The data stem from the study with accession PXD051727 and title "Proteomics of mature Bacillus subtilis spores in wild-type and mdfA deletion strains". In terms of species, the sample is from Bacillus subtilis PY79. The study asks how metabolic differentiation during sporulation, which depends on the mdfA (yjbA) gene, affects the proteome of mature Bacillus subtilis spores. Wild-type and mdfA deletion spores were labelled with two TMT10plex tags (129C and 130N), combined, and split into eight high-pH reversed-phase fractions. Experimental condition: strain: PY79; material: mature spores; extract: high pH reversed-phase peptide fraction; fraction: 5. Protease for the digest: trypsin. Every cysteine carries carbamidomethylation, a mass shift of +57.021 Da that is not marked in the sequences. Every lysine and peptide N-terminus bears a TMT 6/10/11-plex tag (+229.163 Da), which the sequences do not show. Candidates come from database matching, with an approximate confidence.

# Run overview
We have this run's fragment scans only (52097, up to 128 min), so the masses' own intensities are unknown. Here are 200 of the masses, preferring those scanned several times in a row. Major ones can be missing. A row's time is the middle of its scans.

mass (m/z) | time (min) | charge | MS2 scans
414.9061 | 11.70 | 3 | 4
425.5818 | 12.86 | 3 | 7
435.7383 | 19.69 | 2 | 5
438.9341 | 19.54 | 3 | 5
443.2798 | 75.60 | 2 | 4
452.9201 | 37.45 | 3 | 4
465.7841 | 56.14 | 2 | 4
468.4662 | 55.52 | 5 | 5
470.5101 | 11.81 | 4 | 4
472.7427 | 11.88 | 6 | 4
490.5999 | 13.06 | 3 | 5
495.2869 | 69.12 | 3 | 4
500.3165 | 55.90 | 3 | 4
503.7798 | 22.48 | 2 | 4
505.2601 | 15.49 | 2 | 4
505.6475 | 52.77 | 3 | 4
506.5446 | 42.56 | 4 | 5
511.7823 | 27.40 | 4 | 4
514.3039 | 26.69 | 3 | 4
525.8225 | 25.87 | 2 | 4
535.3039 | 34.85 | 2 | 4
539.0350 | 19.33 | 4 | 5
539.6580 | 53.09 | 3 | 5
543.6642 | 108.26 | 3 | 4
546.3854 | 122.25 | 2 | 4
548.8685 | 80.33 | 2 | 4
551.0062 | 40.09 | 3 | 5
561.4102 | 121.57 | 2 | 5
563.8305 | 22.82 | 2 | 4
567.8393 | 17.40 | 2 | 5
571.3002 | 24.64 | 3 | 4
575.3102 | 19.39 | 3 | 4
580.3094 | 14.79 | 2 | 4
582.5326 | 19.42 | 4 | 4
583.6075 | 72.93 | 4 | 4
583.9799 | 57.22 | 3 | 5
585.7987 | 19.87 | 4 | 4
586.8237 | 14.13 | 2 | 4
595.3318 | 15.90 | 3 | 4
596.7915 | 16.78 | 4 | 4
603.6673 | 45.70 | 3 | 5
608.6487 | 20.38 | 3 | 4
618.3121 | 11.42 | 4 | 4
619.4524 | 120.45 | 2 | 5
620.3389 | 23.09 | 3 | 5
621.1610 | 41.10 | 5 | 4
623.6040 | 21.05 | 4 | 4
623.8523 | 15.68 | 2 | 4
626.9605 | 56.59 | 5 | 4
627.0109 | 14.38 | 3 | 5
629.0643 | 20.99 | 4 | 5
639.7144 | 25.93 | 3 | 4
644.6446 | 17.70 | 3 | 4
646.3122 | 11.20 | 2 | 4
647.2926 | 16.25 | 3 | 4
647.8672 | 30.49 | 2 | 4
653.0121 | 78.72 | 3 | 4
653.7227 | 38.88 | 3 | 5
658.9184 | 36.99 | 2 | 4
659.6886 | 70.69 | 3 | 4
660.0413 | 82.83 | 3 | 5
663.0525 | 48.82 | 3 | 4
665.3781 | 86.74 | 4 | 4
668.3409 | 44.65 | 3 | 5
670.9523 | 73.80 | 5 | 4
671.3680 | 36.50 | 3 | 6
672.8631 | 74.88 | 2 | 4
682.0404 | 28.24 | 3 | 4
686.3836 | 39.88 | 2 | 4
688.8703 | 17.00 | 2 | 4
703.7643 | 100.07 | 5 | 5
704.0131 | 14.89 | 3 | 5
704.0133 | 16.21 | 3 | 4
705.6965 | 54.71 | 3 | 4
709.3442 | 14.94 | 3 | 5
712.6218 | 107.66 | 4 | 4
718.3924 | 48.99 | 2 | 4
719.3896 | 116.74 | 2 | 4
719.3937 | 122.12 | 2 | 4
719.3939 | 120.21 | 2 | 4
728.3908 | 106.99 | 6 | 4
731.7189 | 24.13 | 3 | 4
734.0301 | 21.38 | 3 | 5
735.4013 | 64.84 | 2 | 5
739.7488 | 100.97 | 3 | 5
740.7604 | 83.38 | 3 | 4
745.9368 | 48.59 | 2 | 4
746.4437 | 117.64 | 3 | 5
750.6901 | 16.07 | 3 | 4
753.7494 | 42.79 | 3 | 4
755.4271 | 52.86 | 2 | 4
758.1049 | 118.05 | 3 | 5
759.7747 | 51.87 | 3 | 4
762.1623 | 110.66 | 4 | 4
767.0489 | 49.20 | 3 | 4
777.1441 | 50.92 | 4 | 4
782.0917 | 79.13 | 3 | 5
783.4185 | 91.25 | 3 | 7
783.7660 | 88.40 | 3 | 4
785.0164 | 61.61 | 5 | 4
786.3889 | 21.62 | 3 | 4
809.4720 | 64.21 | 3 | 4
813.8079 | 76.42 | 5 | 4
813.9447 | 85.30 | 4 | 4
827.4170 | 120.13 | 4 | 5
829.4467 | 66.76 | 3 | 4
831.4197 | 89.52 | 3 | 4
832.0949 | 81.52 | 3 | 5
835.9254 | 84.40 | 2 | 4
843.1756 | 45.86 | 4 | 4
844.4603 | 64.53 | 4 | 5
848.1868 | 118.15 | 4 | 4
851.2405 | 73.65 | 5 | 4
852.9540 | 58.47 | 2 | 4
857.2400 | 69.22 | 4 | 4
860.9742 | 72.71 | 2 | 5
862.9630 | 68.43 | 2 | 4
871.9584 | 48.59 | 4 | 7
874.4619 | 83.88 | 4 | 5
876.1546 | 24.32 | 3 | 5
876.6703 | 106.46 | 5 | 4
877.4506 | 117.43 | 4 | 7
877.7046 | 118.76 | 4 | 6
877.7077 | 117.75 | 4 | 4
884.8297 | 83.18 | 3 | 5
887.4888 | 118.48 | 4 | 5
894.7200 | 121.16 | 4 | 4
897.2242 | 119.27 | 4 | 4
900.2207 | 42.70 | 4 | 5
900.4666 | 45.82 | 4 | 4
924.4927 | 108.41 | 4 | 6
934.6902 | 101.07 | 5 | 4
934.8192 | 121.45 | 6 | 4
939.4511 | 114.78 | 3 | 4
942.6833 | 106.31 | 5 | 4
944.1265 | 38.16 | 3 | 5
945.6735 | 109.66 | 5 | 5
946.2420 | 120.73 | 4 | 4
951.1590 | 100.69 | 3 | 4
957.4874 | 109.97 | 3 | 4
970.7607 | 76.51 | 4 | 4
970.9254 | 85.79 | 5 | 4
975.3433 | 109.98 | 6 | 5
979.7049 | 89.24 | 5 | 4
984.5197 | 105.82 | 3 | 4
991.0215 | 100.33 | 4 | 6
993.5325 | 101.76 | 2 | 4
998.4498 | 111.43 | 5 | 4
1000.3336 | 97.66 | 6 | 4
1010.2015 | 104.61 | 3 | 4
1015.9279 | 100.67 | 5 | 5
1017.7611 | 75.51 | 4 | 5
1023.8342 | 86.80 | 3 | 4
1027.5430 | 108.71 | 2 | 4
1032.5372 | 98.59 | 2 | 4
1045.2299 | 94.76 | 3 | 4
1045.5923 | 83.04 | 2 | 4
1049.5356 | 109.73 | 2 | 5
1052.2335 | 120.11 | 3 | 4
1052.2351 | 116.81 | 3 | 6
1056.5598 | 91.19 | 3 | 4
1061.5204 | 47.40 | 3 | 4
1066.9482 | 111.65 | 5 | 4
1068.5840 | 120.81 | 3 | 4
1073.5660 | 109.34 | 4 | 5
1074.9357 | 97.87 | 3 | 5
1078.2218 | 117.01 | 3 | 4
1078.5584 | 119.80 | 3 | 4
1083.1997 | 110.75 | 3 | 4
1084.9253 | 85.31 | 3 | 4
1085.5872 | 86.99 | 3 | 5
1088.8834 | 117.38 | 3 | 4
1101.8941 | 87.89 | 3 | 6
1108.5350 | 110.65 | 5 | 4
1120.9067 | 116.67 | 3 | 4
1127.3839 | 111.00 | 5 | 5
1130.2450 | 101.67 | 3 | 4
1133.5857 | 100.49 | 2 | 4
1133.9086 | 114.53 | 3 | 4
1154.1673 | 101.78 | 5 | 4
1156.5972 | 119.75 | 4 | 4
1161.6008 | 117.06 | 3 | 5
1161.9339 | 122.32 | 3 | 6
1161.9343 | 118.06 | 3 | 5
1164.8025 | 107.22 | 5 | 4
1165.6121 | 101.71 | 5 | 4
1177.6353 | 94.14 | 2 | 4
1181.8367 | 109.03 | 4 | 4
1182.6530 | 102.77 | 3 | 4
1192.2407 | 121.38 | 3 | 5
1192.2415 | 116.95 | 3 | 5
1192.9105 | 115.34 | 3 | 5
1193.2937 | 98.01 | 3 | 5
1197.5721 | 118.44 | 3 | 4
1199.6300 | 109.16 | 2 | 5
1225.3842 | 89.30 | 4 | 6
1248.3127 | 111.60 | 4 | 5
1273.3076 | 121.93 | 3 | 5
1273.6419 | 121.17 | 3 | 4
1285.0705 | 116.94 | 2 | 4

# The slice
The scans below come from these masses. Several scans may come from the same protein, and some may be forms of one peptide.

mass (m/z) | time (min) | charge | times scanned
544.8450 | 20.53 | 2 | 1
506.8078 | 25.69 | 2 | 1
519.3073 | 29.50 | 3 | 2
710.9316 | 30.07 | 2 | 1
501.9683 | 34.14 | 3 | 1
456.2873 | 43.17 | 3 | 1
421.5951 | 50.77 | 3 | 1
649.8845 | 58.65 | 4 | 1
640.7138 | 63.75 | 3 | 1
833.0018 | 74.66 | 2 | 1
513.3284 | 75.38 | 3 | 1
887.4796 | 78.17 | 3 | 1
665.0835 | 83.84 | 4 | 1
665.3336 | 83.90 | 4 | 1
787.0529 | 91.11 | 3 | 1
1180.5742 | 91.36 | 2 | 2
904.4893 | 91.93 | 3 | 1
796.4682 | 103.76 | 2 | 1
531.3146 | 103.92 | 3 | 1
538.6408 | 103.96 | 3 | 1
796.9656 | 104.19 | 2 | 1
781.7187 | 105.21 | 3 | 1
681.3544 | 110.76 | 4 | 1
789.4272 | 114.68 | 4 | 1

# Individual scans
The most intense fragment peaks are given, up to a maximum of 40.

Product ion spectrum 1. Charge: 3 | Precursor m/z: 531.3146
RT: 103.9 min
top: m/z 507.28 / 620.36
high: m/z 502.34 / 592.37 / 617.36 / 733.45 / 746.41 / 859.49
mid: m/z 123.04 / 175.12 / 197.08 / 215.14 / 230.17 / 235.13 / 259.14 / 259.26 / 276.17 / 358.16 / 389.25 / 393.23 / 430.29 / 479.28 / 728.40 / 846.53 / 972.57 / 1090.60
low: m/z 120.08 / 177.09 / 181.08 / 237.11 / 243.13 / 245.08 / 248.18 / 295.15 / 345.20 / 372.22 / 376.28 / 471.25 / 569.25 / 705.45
Best candidate: YNILLEDLLTR
P(correct): 0.99
Close rivals: -
Protein: Putative peptidyl-prolyl cis-trans isomerase YacD (yacD, P37566)
Peak assignments:
- y1, 175.12
- LT internal, 215.14
- whole tag, 230.17
- LE internal, 243.13
- ED internal, 245.08
- y2-NH3, 259.14
- y2, 276.17
- LED internal, 358.16
- y3-NH3, 372.22
- y3, 389.25
- b1, 393.23
- LLED internal, 471.25
- a2, 479.28
- y4, 502.34
- b2, 507.28
- a3, 592.37
- y5, 617.36
- b3, 620.36
- a4, 705.45
- y6-H2O, 728.40
- b4, 733.45
- y6, 746.41
- b5, 846.53
- y7, 859.49
- y8, 972.57
- b7, 1090.60

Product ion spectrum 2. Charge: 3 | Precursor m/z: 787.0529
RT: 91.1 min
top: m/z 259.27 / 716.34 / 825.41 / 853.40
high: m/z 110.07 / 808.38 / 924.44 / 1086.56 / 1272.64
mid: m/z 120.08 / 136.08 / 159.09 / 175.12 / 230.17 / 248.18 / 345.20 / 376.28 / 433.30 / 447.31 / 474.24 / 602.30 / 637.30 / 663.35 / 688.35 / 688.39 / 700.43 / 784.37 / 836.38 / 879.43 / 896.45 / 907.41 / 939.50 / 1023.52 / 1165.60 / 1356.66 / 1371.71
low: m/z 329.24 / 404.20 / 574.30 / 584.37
Best candidate: DEQNHAVWFLYYLM[Oxidation]ER
P(correct): 0.99
Close rivals: -
Protein: Uncharacterized protein YhjR (yhjR, O07572)
Peak assignments:
- Imm-H, 110.07
- Imm-F, 120.08
- Imm-Y, 136.08
- Imm-W, 159.09
- y1, 175.12
- whole tag, 230.17
- b1, 345.20
- b2, 474.24
- a3, 574.30
- b3, 602.30
- y5-CH4SO, 663.35
- a4, 688.35
- b4, 716.34
- a5, 825.41
- b5-NH3, 836.38
- b5, 853.40
- y13++, 879.43
- b6-NH3, 907.41
- b6, 924.44
- y7-CH4SO, 939.50
- b7, 1023.52
- y8-CH4SO, 1086.56
- y9-CH4SO, 1272.64
- b9, 1356.66
- y10-CH4SO, 1371.71

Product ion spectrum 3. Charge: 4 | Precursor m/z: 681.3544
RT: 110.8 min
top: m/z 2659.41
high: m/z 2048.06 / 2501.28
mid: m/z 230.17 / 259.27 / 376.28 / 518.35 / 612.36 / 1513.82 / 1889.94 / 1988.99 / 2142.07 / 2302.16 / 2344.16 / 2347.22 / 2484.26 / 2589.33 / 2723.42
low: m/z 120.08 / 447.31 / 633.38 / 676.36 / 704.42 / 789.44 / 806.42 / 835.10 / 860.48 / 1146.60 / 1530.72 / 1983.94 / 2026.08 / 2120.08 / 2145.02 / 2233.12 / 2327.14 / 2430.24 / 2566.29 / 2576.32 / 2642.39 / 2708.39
Best candidate: unassigned

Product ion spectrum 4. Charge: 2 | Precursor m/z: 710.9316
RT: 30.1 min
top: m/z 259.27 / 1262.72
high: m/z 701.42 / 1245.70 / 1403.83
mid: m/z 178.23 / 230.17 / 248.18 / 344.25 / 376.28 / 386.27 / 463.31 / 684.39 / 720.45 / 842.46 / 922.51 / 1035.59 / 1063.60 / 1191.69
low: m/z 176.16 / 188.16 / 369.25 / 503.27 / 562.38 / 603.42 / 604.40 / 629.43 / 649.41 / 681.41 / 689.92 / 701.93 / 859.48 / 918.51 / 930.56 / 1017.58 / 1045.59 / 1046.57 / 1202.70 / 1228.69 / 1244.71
Best candidate: RLSDASVSK
P(correct): 0.99
Close rivals: -
Protein: Small ribosomal subunit protein uS3 (rpsC, P21465)
Peak assignments:
- whole tag, 230.17
- y1, 376.28
- b1, 386.27
- y2, 463.31
- y3, 562.38
- y4, 649.41
- b4-NH3, 684.39
- b4, 701.42
- parent-H2O++, 701.93
- y5, 720.45
- b6-NH3, 842.46
- b6, 859.48
- y7, 922.51
- y8-H2O, 1017.58
- y8, 1035.59
- b8, 1045.59

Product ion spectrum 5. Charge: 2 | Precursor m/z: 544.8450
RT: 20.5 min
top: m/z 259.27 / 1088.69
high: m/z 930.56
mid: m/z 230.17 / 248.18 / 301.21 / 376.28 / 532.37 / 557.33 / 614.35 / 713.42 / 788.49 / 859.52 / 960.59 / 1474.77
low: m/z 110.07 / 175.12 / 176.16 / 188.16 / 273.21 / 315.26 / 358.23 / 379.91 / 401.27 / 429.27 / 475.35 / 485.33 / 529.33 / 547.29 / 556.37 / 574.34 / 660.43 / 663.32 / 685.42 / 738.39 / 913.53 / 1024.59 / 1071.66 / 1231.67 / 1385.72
Best candidate: AGAQGVK
P(correct): 0.99
Close rivals: -
Protein: Small ribosomal subunit protein uS3 (rpsC, P21465)
Peak assignments:
- whole tag, 230.17
- a1, 273.21
- b1, 301.21
- b2, 358.23
- y1, 376.28
- a3, 401.27
- b3, 429.27
- y2, 475.35
- a4, 529.33
- y3, 532.37
- b4, 557.33
- b5, 614.35
- y4, 660.43
- a6, 685.42
- b6, 713.42
- y6, 788.49
- parent, 1088.69

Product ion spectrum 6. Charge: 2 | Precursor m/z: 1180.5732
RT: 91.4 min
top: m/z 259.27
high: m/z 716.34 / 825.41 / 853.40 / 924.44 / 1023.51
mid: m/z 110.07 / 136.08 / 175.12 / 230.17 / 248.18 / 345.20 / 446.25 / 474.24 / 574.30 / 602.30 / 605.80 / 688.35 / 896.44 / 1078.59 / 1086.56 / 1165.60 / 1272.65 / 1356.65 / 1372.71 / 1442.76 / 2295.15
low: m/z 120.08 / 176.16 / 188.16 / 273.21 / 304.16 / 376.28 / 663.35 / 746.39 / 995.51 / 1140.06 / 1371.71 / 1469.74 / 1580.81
Best candidate: DEQNHAVWFLYYLM[Oxidation]ER via the M+1 peak
P(correct): 0.99
Close rivals: -
Protein: Uncharacterized protein YhjR (yhjR, O07572)
Peak assignments:
- Imm-H, 110.07
- Imm-F, 120.08
- Imm-Y, 136.08
- y1, 175.12
- whole tag, 230.17
- y2, 304.16
- b1, 345.20
- a2, 446.25
- b2, 474.24
- a3, 574.30
- b3, 602.30
- y5-CH4SO, 663.35
- a4, 688.35
- b4, 716.34
- a5, 825.41
- b5, 853.40
- a6, 896.44
- b6, 924.44
- a7, 995.51
- b7, 1023.51
- y8-CH4SO, 1086.56
- y9-CH4SO, 1272.65
- b9, 1356.65
- y10-CH4SO, 1371.71
- y10-CH4SO 13C, 1372.71
- y11-CH4SO, 1442.76
- b10, 1469.74

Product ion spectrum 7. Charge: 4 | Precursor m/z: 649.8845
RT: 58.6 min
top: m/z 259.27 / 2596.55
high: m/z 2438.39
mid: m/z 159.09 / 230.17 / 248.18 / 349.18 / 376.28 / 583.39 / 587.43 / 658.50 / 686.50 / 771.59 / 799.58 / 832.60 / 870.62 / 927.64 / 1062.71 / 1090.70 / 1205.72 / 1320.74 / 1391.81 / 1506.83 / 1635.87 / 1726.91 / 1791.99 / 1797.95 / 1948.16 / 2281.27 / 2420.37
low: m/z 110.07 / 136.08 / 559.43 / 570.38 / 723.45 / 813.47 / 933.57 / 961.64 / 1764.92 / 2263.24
Best candidate: KVIAGYWDDEEVKK
P(correct): 0.95
Close rivals: -
Protein: L-arabinose isomerase (araA, P94523)
Peak assignments:
- Imm-Y, 136.08
- Imm-W, 159.09
- whole tag, 230.17
- y1, 376.28
- a1, 559.43
- b1, 587.43
- a2, 658.50
- b2, 686.50
- a3, 771.59
- b3, 799.58
- y3, 832.60
- b4, 870.62
- b5, 927.64
- y4, 961.64
- a6, 1062.71
- b6, 1090.70
- y6, 1205.72
- y7, 1320.74
- b8, 1391.81
- b9, 1506.83
- b10, 1635.87
- y10, 1726.91
- b11, 1764.92
- y11, 1797.95

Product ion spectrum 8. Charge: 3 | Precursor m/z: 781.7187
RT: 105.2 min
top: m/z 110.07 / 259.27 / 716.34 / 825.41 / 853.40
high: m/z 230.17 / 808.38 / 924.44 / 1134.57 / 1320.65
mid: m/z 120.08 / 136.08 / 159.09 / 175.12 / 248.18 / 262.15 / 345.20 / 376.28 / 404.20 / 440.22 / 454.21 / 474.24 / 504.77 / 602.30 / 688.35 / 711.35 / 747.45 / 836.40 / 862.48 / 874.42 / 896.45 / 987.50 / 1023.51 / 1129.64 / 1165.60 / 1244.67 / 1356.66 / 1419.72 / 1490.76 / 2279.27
Relative to scan 2, the neutral mass is about 16.00 Da lighter. The peaks in common include scan 2's b2, b3, b4, b5, b6, b7, b9 and y1.
Best candidate: DEQNHAVWFLYYLMER
P(correct): 0.99
Close rivals: -
Protein: Uncharacterized protein YhjR (yhjR, O07572)
Peak assignments:
- Imm-H, 110.07
- Imm-F, 120.08
- Imm-Y, 136.08
- Imm-W, 159.09
- y1, 175.12
- whole tag, 230.17
- b1, 345.20
- LYY internal, 440.22
- b6-NH3++, 454.21
- b2, 474.24
- b3, 602.30
- a4, 688.35
- y5, 711.35
- b4, 716.34
- a5, 825.41
- b5, 853.40
- y6, 874.42
- a6, 896.45
- b6, 924.44
- y7, 987.50
- b7, 1023.51
- y8, 1134.57
- y9, 1320.65
- b9, 1356.66
- y10, 1419.72
- y11, 1490.76

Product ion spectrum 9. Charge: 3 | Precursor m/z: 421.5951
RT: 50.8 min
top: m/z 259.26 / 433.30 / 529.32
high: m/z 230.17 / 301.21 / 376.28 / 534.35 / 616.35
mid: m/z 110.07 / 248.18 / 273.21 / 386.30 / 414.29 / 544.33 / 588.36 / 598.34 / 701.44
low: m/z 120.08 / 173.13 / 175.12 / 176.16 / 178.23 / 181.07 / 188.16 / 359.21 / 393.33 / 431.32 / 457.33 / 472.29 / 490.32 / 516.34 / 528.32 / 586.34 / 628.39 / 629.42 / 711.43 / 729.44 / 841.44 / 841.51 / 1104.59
Best candidate: ALN[Deamidated]SLTGK
P(correct): 0.99
Close rivals: -
Protein: Small ribosomal subunit protein uS3 (rpsC, P21465)
Peak assignments:
- whole tag, 230.17
- a1, 273.21
- b1, 301.21
- y1, 376.28
- a2, 386.30
- b2, 414.29
- y2, 433.30
- y3-H2O, 516.34
- b3, 529.32
- y3, 534.35
- a4, 588.36
- b4-H2O, 598.34
- b4, 616.35
- y4-H2O, 629.42
- a5, 701.44
- b5-H2O, 711.43
- b5, 729.44

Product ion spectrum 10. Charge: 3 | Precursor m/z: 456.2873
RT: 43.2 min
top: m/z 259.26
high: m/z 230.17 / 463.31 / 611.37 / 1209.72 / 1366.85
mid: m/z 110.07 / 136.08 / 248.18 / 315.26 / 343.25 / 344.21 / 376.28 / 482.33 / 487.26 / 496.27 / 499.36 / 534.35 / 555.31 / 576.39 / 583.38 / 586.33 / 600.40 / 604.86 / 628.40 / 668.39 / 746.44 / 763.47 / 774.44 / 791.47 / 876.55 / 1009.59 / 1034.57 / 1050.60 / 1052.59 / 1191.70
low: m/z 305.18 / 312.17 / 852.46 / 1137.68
Best candidate: IREYISK
P(correct): 0.99
Close rivals: -
Protein: Small ribosomal subunit protein uS3 (rpsC, P21465)
Peak assignments:
- Imm-Y, 136.08
- whole tag, 230.17
- a1, 315.26
- b1, 343.25
- y1, 376.28
- y2, 463.31
- b2-NH3, 482.33
- b2, 499.36
- y3, 576.39
- a3, 600.40
- b3-NH3, 611.37
- b3, 628.40
- a4, 763.47
- b4-NH3, 774.44
- b4, 791.47
- parent, 1366.85
Another precursor seems to contribute: NPNIIVGTPGR [z=3] - y5 487.26, b3 555.31, y6 586.33, b4 668.39

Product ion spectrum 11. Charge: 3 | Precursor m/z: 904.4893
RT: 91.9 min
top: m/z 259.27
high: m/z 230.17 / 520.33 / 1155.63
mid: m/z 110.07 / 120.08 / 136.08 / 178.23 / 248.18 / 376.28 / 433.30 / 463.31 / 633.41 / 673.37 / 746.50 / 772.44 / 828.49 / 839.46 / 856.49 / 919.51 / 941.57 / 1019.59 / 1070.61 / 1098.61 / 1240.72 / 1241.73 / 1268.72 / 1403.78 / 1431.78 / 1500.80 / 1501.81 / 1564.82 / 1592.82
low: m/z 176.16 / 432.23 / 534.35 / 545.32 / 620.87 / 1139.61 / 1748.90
Best candidate: DRLNQIEGIYCVGSEILGSK via the M+2 peak
P(correct): 0.99
Close rivals: -
Protein: Arginine decarboxylase (speA, P21885)
Peak assignments:
- Imm-Y, 136.08
- whole tag, 230.17
- y1, 376.28
- y2, 463.31
- y3, 520.33
- y4, 633.41
- y5, 746.50
- a5, 828.49
- b5-NH3, 839.46
- b5, 856.49
- y8, 1019.59
- a7, 1070.61
- b7, 1098.61
- b8, 1155.63
- a9, 1240.72
- a9 13C, 1241.73
- b9, 1268.72
- a10, 1403.78
- b10, 1431.78

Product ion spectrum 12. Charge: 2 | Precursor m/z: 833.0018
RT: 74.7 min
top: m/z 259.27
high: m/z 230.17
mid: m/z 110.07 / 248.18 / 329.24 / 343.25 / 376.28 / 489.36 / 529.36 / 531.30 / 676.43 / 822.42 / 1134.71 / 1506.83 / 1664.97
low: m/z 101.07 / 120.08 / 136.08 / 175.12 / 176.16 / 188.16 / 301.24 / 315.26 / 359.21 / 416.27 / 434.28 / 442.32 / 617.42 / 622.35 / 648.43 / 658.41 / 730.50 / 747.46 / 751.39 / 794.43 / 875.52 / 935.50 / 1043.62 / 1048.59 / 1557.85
Best candidate: VSN[Deamidated]GYAIIQLK
P(correct): 0.99
Close rivals: -
Protein: Putative peptidyl-prolyl cis-trans isomerase YacD (yacD, P37566)
Peak assignments:
- Imm-Q, 101.07
- Imm-Y, 136.08
- whole tag, 230.17
- a1, 301.24
- b1, 329.24
- y1, 376.28
- b2, 416.27
- y2, 489.36
- b3, 531.30
- y3, 617.42
- y4, 730.50
- b5, 751.39
- a6, 794.43
- b6, 822.42
- b7, 935.50
- b8, 1048.59
- y8, 1134.71

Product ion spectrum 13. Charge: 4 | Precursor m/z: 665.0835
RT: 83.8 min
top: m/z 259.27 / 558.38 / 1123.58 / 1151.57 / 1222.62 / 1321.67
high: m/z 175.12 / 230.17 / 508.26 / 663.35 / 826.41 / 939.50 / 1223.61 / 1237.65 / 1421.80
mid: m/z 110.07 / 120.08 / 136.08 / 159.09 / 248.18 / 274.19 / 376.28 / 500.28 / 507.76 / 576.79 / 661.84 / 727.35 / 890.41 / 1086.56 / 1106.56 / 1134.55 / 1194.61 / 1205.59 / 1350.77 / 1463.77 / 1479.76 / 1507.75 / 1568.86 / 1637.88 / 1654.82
Compared with scan 2, this peptide measures about 298.17 Da heavier. Shared peaks include that scan's y1. Moved by the same mass: scan 2's b5 to 1151.57 (b8 here), b6 to 1222.62 (b9 here), b7 to 1321.67 (b10 here), b9 to 1654.82 (b12 here).
Best candidate: AARDEQNHAVWFLYYLM[Oxidation]ER
P(correct): 0.99
Close rivals: -
Protein: Uncharacterized protein YhjR (yhjR, O07572)
Peak assignments:
- Imm-H, 110.07
- Imm-F, 120.08
- Imm-Y, 136.08
- Imm-W, 159.09
- y1, 175.12
- whole tag, 230.17
- y4-CH4SO, 500.28
- b7++, 507.76
- y5-CH4SO, 663.35
- y5, 727.35
- y6-CH4SO, 826.41
- y6, 890.41
- y7-CH4SO, 939.50
- y8-CH4SO, 1086.56
- a8, 1123.58
- b8-NH3, 1134.55
- b8, 1151.57
- b9-NH3, 1205.59
- b9, 1222.62
- b10, 1321.67
- a11, 1479.76
- b11, 1507.75
- b12, 1654.82

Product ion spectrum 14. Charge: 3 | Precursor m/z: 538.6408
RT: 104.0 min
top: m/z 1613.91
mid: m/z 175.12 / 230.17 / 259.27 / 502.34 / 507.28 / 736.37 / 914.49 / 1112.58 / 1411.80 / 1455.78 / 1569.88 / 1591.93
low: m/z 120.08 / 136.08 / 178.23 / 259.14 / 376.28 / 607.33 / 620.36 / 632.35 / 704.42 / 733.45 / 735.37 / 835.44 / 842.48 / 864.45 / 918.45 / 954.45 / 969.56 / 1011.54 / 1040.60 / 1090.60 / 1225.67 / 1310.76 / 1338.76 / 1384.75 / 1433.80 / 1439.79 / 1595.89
Relative to scan 1, the neutral mass is about 21.98 Da heavier. Recurring here: that scan's b2, b3, b4, y1 and y4. Moved by the same mass: scan 1's b7 to 1112.58.
Best candidate: YNILLEDLLTR plus a sodium ion in place of a proton (+21.982 Da), site not determined
P(correct): 0.90
Close rivals: -
Protein: Putative peptidyl-prolyl cis-trans isomerase YacD (yacD, P37566)
Peak assignments:
- Imm-Y, 136.08
- y1, 175.12
- whole tag, 230.17
- y2-NH3, 259.14
- y4, 502.34
- b2, 507.28
- b3, 620.36
- b4, 733.45
- y7-NH3, 864.45
- b7, 1112.58
- b8, 1225.67
- a9, 1310.76
- b9, 1338.76
- parent, 1613.91

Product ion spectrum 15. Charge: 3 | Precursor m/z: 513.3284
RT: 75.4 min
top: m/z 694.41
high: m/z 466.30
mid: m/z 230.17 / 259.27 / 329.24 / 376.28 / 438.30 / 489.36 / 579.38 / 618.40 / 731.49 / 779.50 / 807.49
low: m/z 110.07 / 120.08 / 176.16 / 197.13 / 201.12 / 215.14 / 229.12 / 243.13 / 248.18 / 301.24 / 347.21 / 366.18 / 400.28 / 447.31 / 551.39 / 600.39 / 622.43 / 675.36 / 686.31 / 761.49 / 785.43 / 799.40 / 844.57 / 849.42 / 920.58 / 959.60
Best candidate: VHIN[Deamidated]ILEIK
P(correct): 0.99
Close rivals: -
Protein: Small ribosomal subunit protein uS3 (rpsC, P21465)
Peak assignments:
- Imm-H, 110.07
- IN[Deamidated]-CO internal, 201.12
- LE-CO internal, 215.14
- IN[Deamidated] internal, 229.12
- whole tag, 230.17
- LE internal, 243.13
- a1, 301.24
- b1, 329.24
- HIN[Deamidated] internal, 366.18
- y1, 376.28
- a2, 438.30
- b2, 466.30
- y2, 489.36
- a3, 551.39
- b3, 579.38
- y3-H2O, 600.39
- y3, 618.40
- b4, 694.41
- y4, 731.49
- a5, 779.50
- b5, 807.49
- y5, 844.57
- b6, 920.58
- y6, 959.60

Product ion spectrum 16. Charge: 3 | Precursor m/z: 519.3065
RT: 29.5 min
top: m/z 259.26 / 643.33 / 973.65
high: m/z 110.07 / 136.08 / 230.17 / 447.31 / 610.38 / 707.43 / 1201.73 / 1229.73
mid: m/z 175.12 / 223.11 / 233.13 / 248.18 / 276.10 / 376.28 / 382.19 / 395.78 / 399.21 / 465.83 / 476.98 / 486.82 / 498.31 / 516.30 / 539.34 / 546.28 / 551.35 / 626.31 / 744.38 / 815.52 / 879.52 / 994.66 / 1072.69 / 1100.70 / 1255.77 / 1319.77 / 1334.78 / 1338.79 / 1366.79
Best candidate: unassigned

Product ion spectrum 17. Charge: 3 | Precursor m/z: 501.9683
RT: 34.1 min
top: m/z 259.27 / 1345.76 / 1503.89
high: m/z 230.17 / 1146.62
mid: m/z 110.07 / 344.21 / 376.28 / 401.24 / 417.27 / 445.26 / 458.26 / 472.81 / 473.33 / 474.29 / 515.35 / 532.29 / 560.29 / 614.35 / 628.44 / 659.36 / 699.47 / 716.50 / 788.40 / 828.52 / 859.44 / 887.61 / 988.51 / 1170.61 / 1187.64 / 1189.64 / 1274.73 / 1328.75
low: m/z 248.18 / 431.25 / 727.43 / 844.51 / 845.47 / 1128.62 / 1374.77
Best candidate: GGSEVEALRK
P(correct): 0.99
Close rivals: -
Protein: Small ribosomal subunit protein uS3 (rpsC, P21465)
Peak assignments:
- whole tag, 230.17
- b2, 344.21
- y1, 376.28
- b3, 431.25
- y6++, 472.81
- y2-NH3, 515.35
- a4, 532.29
- b4, 560.29
- y3-NH3, 628.44
- b5, 659.36
- y4-NH3, 699.47
- y4, 716.50
- b6, 788.40
- y5-NH3, 828.52
- b7, 859.44
- b9, 1128.62
- parent, 1503.89

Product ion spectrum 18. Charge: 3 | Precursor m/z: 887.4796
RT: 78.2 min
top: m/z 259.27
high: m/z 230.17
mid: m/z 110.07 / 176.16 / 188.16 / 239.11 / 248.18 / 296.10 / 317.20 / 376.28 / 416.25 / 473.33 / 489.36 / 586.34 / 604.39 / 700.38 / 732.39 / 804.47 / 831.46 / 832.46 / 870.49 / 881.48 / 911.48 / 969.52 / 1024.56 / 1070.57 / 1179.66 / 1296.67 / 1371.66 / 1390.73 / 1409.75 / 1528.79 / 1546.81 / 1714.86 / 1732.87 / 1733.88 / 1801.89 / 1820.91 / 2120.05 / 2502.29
Best candidate: WYAGKDYADFLHEDLK via the M+2 peak
P(correct): 0.90
Close rivals: -
Protein: Small ribosomal subunit protein uS3 (rpsC, P21465)
Peak assignments:
- Imm-H, 110.07
- whole tag, 230.17
- y1, 376.28
- b1, 416.25
- y2, 489.36
- y3, 604.39
- y5, 870.49
- b6, 1179.66
- b9, 1528.79

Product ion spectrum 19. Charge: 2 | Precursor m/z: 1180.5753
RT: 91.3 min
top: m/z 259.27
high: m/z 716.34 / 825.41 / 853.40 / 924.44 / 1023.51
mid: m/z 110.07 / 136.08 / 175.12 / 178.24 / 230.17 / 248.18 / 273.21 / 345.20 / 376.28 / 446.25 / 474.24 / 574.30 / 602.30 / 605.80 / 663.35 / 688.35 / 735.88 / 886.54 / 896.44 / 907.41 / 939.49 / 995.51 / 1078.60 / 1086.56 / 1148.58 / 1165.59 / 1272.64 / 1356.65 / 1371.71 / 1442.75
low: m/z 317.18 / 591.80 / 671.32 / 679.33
Best candidate: DEQNHAVWFLYYLM[Oxidation]ER via the M+1 peak
P(correct): 0.98
Close rivals: -
Protein: Uncharacterized protein YhjR (yhjR, O07572)
Peak assignments:
- Imm-H, 110.07
- Imm-Y, 136.08
- y1, 175.12
- whole tag, 230.17
- b1, 345.20
- a2, 446.25
- b2, 474.24
- a3, 574.30
- b3, 602.30
- y5-CH4SO, 663.35
- a4, 688.35
- b4, 716.34
- a5, 825.41
- b5, 853.40
- a6, 896.44
- b6-NH3, 907.41
- b6, 924.44
- y7-CH4SO, 939.49
- a7, 995.51
- b7, 1023.51
- y8-CH4SO, 1086.56
- y9-CH4SO, 1272.64
- b9, 1356.65
- y10-CH4SO, 1371.71
- y11-CH4SO, 1442.75

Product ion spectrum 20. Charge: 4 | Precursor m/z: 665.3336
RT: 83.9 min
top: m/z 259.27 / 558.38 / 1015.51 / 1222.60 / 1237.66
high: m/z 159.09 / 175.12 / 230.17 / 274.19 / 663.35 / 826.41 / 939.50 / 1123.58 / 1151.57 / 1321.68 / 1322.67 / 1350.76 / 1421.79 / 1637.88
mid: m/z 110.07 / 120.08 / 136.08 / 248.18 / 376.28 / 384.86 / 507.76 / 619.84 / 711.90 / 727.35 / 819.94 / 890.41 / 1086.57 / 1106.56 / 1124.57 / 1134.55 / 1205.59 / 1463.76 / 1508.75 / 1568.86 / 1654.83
Best candidate: AARDEQNHAVWFLYYLM[Oxidation]ER via the M+1 peak
P(correct): 0.90
Close rivals: -
Protein: Uncharacterized protein YhjR (yhjR, O07572)
Peak assignments:
- Imm-H, 110.07
- Imm-F, 120.08
- Imm-Y, 136.08
- Imm-W, 159.09
- y1, 175.12
- whole tag, 230.17
- b7++, 507.76
- y5-CH4SO, 663.35
- y5, 727.35
- y6-CH4SO, 826.41
- y6, 890.41
- y7-CH4SO, 939.50
- y8-CH4SO, 1086.57
- a8, 1123.58
- b8-NH3, 1134.55
- b8, 1151.57
- b9-NH3, 1205.59
- b9, 1222.60
- b10, 1321.68
- b12, 1654.83

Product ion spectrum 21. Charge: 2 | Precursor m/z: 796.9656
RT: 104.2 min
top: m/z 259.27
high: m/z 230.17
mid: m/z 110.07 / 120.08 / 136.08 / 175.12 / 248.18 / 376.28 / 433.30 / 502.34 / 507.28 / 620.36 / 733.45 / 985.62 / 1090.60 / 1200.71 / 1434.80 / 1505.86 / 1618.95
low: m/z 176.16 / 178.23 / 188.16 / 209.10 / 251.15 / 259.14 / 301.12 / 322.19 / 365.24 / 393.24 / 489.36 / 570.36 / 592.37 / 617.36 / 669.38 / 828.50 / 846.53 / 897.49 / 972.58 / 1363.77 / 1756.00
Best candidate: YNILLEDLLTR via the M+1 peak
P(correct): 0.99
Close rivals: -
Protein: Putative peptidyl-prolyl cis-trans isomerase YacD (yacD, P37566)
Peak assignments:
- Imm-Y, 136.08
- y1, 175.12
- whole tag, 230.17
- y2-NH3, 259.14
- a1, 365.24
- b1, 393.24
- y4, 502.34
- b2, 507.28
- a3, 592.37
- y5, 617.36
- b3, 620.36
- b4, 733.45
- b5, 846.53
- y8, 972.58
- b7, 1090.60

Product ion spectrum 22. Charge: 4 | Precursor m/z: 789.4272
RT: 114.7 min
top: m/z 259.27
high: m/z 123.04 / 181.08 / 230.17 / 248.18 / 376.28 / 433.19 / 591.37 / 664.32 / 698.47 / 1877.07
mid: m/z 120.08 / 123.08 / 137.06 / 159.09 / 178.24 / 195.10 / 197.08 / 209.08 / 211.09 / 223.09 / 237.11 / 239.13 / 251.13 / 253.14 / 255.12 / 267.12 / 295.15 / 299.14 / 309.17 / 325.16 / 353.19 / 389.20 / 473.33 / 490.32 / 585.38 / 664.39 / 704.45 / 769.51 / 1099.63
Best candidate: none found

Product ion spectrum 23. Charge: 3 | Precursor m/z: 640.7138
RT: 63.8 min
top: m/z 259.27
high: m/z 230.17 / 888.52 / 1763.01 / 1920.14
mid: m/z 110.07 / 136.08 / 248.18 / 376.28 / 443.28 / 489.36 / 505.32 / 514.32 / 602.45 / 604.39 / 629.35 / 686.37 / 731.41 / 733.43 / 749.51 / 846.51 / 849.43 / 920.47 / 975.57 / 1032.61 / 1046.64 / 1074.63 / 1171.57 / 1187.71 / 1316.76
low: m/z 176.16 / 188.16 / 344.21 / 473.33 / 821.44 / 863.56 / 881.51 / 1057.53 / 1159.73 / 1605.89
Best candidate: WKDSVLEVEK
P(correct): 0.90
Close rivals: -
Protein: Endonuclease III (nth, P39788)
Peak assignments:
- whole tag, 230.17
- y1, 376.28
- y2, 505.32
- y3, 604.39
- y4, 733.43
- y5, 846.51
- b3, 888.52
- b4, 975.57
- y7, 1032.61
- a5, 1046.64
- b5, 1074.63
- a6, 1159.73
- b6, 1187.71
- b7, 1316.76
- parent, 1920.14

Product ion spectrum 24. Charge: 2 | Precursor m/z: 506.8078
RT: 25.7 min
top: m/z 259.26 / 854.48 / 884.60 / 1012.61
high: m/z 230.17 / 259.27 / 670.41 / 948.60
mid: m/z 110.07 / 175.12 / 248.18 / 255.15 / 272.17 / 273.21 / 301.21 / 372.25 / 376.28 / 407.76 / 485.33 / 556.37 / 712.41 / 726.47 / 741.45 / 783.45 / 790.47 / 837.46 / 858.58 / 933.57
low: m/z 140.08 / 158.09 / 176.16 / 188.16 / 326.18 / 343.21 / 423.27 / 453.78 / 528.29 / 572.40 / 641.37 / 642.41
Best candidate: AALANAPR
P(correct): 0.99
Close rivals: -
Protein: Pullulanase (amyX, C0SPA0)
Peak assignments:
- y1-NH3, 158.09
- y1, 175.12
- whole tag, 230.17
- y2-NH3, 255.15
- y2, 272.17
- a1, 273.21
- b1, 301.21
- y3-NH3, 326.18
- y3, 343.21
- b2, 372.25
- b3, 485.33
- y5, 528.29
- b4, 556.37
- y6, 641.37
- a5, 642.41
- b5, 670.41
- y7, 712.41
- b6, 741.45
- parent, 1012.61

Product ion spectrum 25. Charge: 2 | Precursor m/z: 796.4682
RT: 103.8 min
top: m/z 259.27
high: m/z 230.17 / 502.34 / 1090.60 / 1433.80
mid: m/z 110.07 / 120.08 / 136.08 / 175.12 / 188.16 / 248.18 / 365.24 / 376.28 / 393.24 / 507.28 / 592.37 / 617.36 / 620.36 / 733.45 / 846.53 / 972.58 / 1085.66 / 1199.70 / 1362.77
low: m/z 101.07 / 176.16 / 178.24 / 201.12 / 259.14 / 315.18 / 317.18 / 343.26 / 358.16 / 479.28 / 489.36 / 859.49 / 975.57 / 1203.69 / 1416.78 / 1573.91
The same neutral mass as scan 1, at another charge and at about the same time. Shared peaks include scan 1's b4, b5, b7, y1, y4, y5, y7 and y8.
Best candidate: YNILLEDLLTR
P(correct): 0.99
Close rivals: -
Protein: Putative peptidyl-prolyl cis-trans isomerase YacD (yacD, P37566)
Peak assignments:
- Imm-Y, 136.08
- y1, 175.12
- whole tag, 230.17
- y2-NH3, 259.14
- LED internal, 358.16
- a1, 365.24
- b1, 393.24
- a2, 479.28
- y4, 502.34
- b2, 507.28
- a3, 592.37
- y5, 617.36
- b3, 620.36
- b4, 733.45
- b5, 846.53
- y7, 859.49
- y8, 972.58
- b6, 975.57
- y9, 1085.66
- b7, 1090.60
- y10, 1199.70
- b8, 1203.69

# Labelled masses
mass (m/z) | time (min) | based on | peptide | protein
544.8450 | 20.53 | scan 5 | AGAQGVK | rpsC
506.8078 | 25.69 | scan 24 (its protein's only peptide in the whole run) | AALANAPR | amyX (rests on one peptide)
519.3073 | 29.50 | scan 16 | no label | -
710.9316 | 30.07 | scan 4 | RLSDASVSK | rpsC
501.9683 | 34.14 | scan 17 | GGSEVEALRK | rpsC
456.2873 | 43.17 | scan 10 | IREYISK | rpsC
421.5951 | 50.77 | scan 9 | ALN[Deamidated]SLTGK | rpsC
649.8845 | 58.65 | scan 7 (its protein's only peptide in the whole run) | KVIAGYWDDEEVKK | araA (rests on one peptide)
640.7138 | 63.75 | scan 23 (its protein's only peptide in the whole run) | WKDSVLEVEK | nth (rests on one peptide)
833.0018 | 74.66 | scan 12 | VSN[Deamidated]GYAIIQLK | yacD
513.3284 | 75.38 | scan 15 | VHIN[Deamidated]ILEIK | rpsC
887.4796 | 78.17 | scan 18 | WYAGKDYADFLHEDLK via the M+2 peak | rpsC
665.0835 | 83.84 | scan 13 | AARDEQNHAVWFLYYLM[Oxidation]ER | yhjR
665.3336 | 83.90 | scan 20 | AARDEQNHAVWFLYYLM[Oxidation]ER via the M+1 peak | yhjR
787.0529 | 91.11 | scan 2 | DEQNHAVWFLYYLM[Oxidation]ER | yhjR
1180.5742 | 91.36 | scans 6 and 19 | DEQNHAVWFLYYLM[Oxidation]ER via the M+1 peak | yhjR
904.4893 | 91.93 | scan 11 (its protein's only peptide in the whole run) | DRLNQIEGIYCVGSEILGSK via the M+2 peak | speA (rests on one peptide)
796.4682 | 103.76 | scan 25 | YNILLEDLLTR | yacD
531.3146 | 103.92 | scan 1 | YNILLEDLLTR | yacD
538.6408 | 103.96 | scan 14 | YNILLEDLLTR, carrying a sodium ion in place of a proton (+21.982 Da) at an undetermined site | yacD
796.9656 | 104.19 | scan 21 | YNILLEDLLTR via the M+1 peak | yacD
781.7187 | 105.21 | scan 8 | DEQNHAVWFLYYLMER | yhjR
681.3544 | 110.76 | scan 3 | no label | -
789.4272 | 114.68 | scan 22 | no label | -

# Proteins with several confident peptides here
- Scans 1, 12, 14, 21 and 25: 2 peptides of Putative peptidyl-prolyl cis-trans isomerase YacD (yacD, P37566). These scans cover residues 121-131 and 236-246 of its 297 residues.
- Scans 2, 6, 8, 13, 19 and 20: 2 peptides of Uncharacterized protein YhjR (yhjR, O07572). These scans cover residues 127-145 of its 145 residues.
- Scans 4, 5, 9, 10, 15, 17 and 18: 7 peptides of Small ribosomal subunit protein uS3 (rpsC, P21465). These scans cover residues 22-53, 79-96, 98-106 and 143-149 of its 218 residues.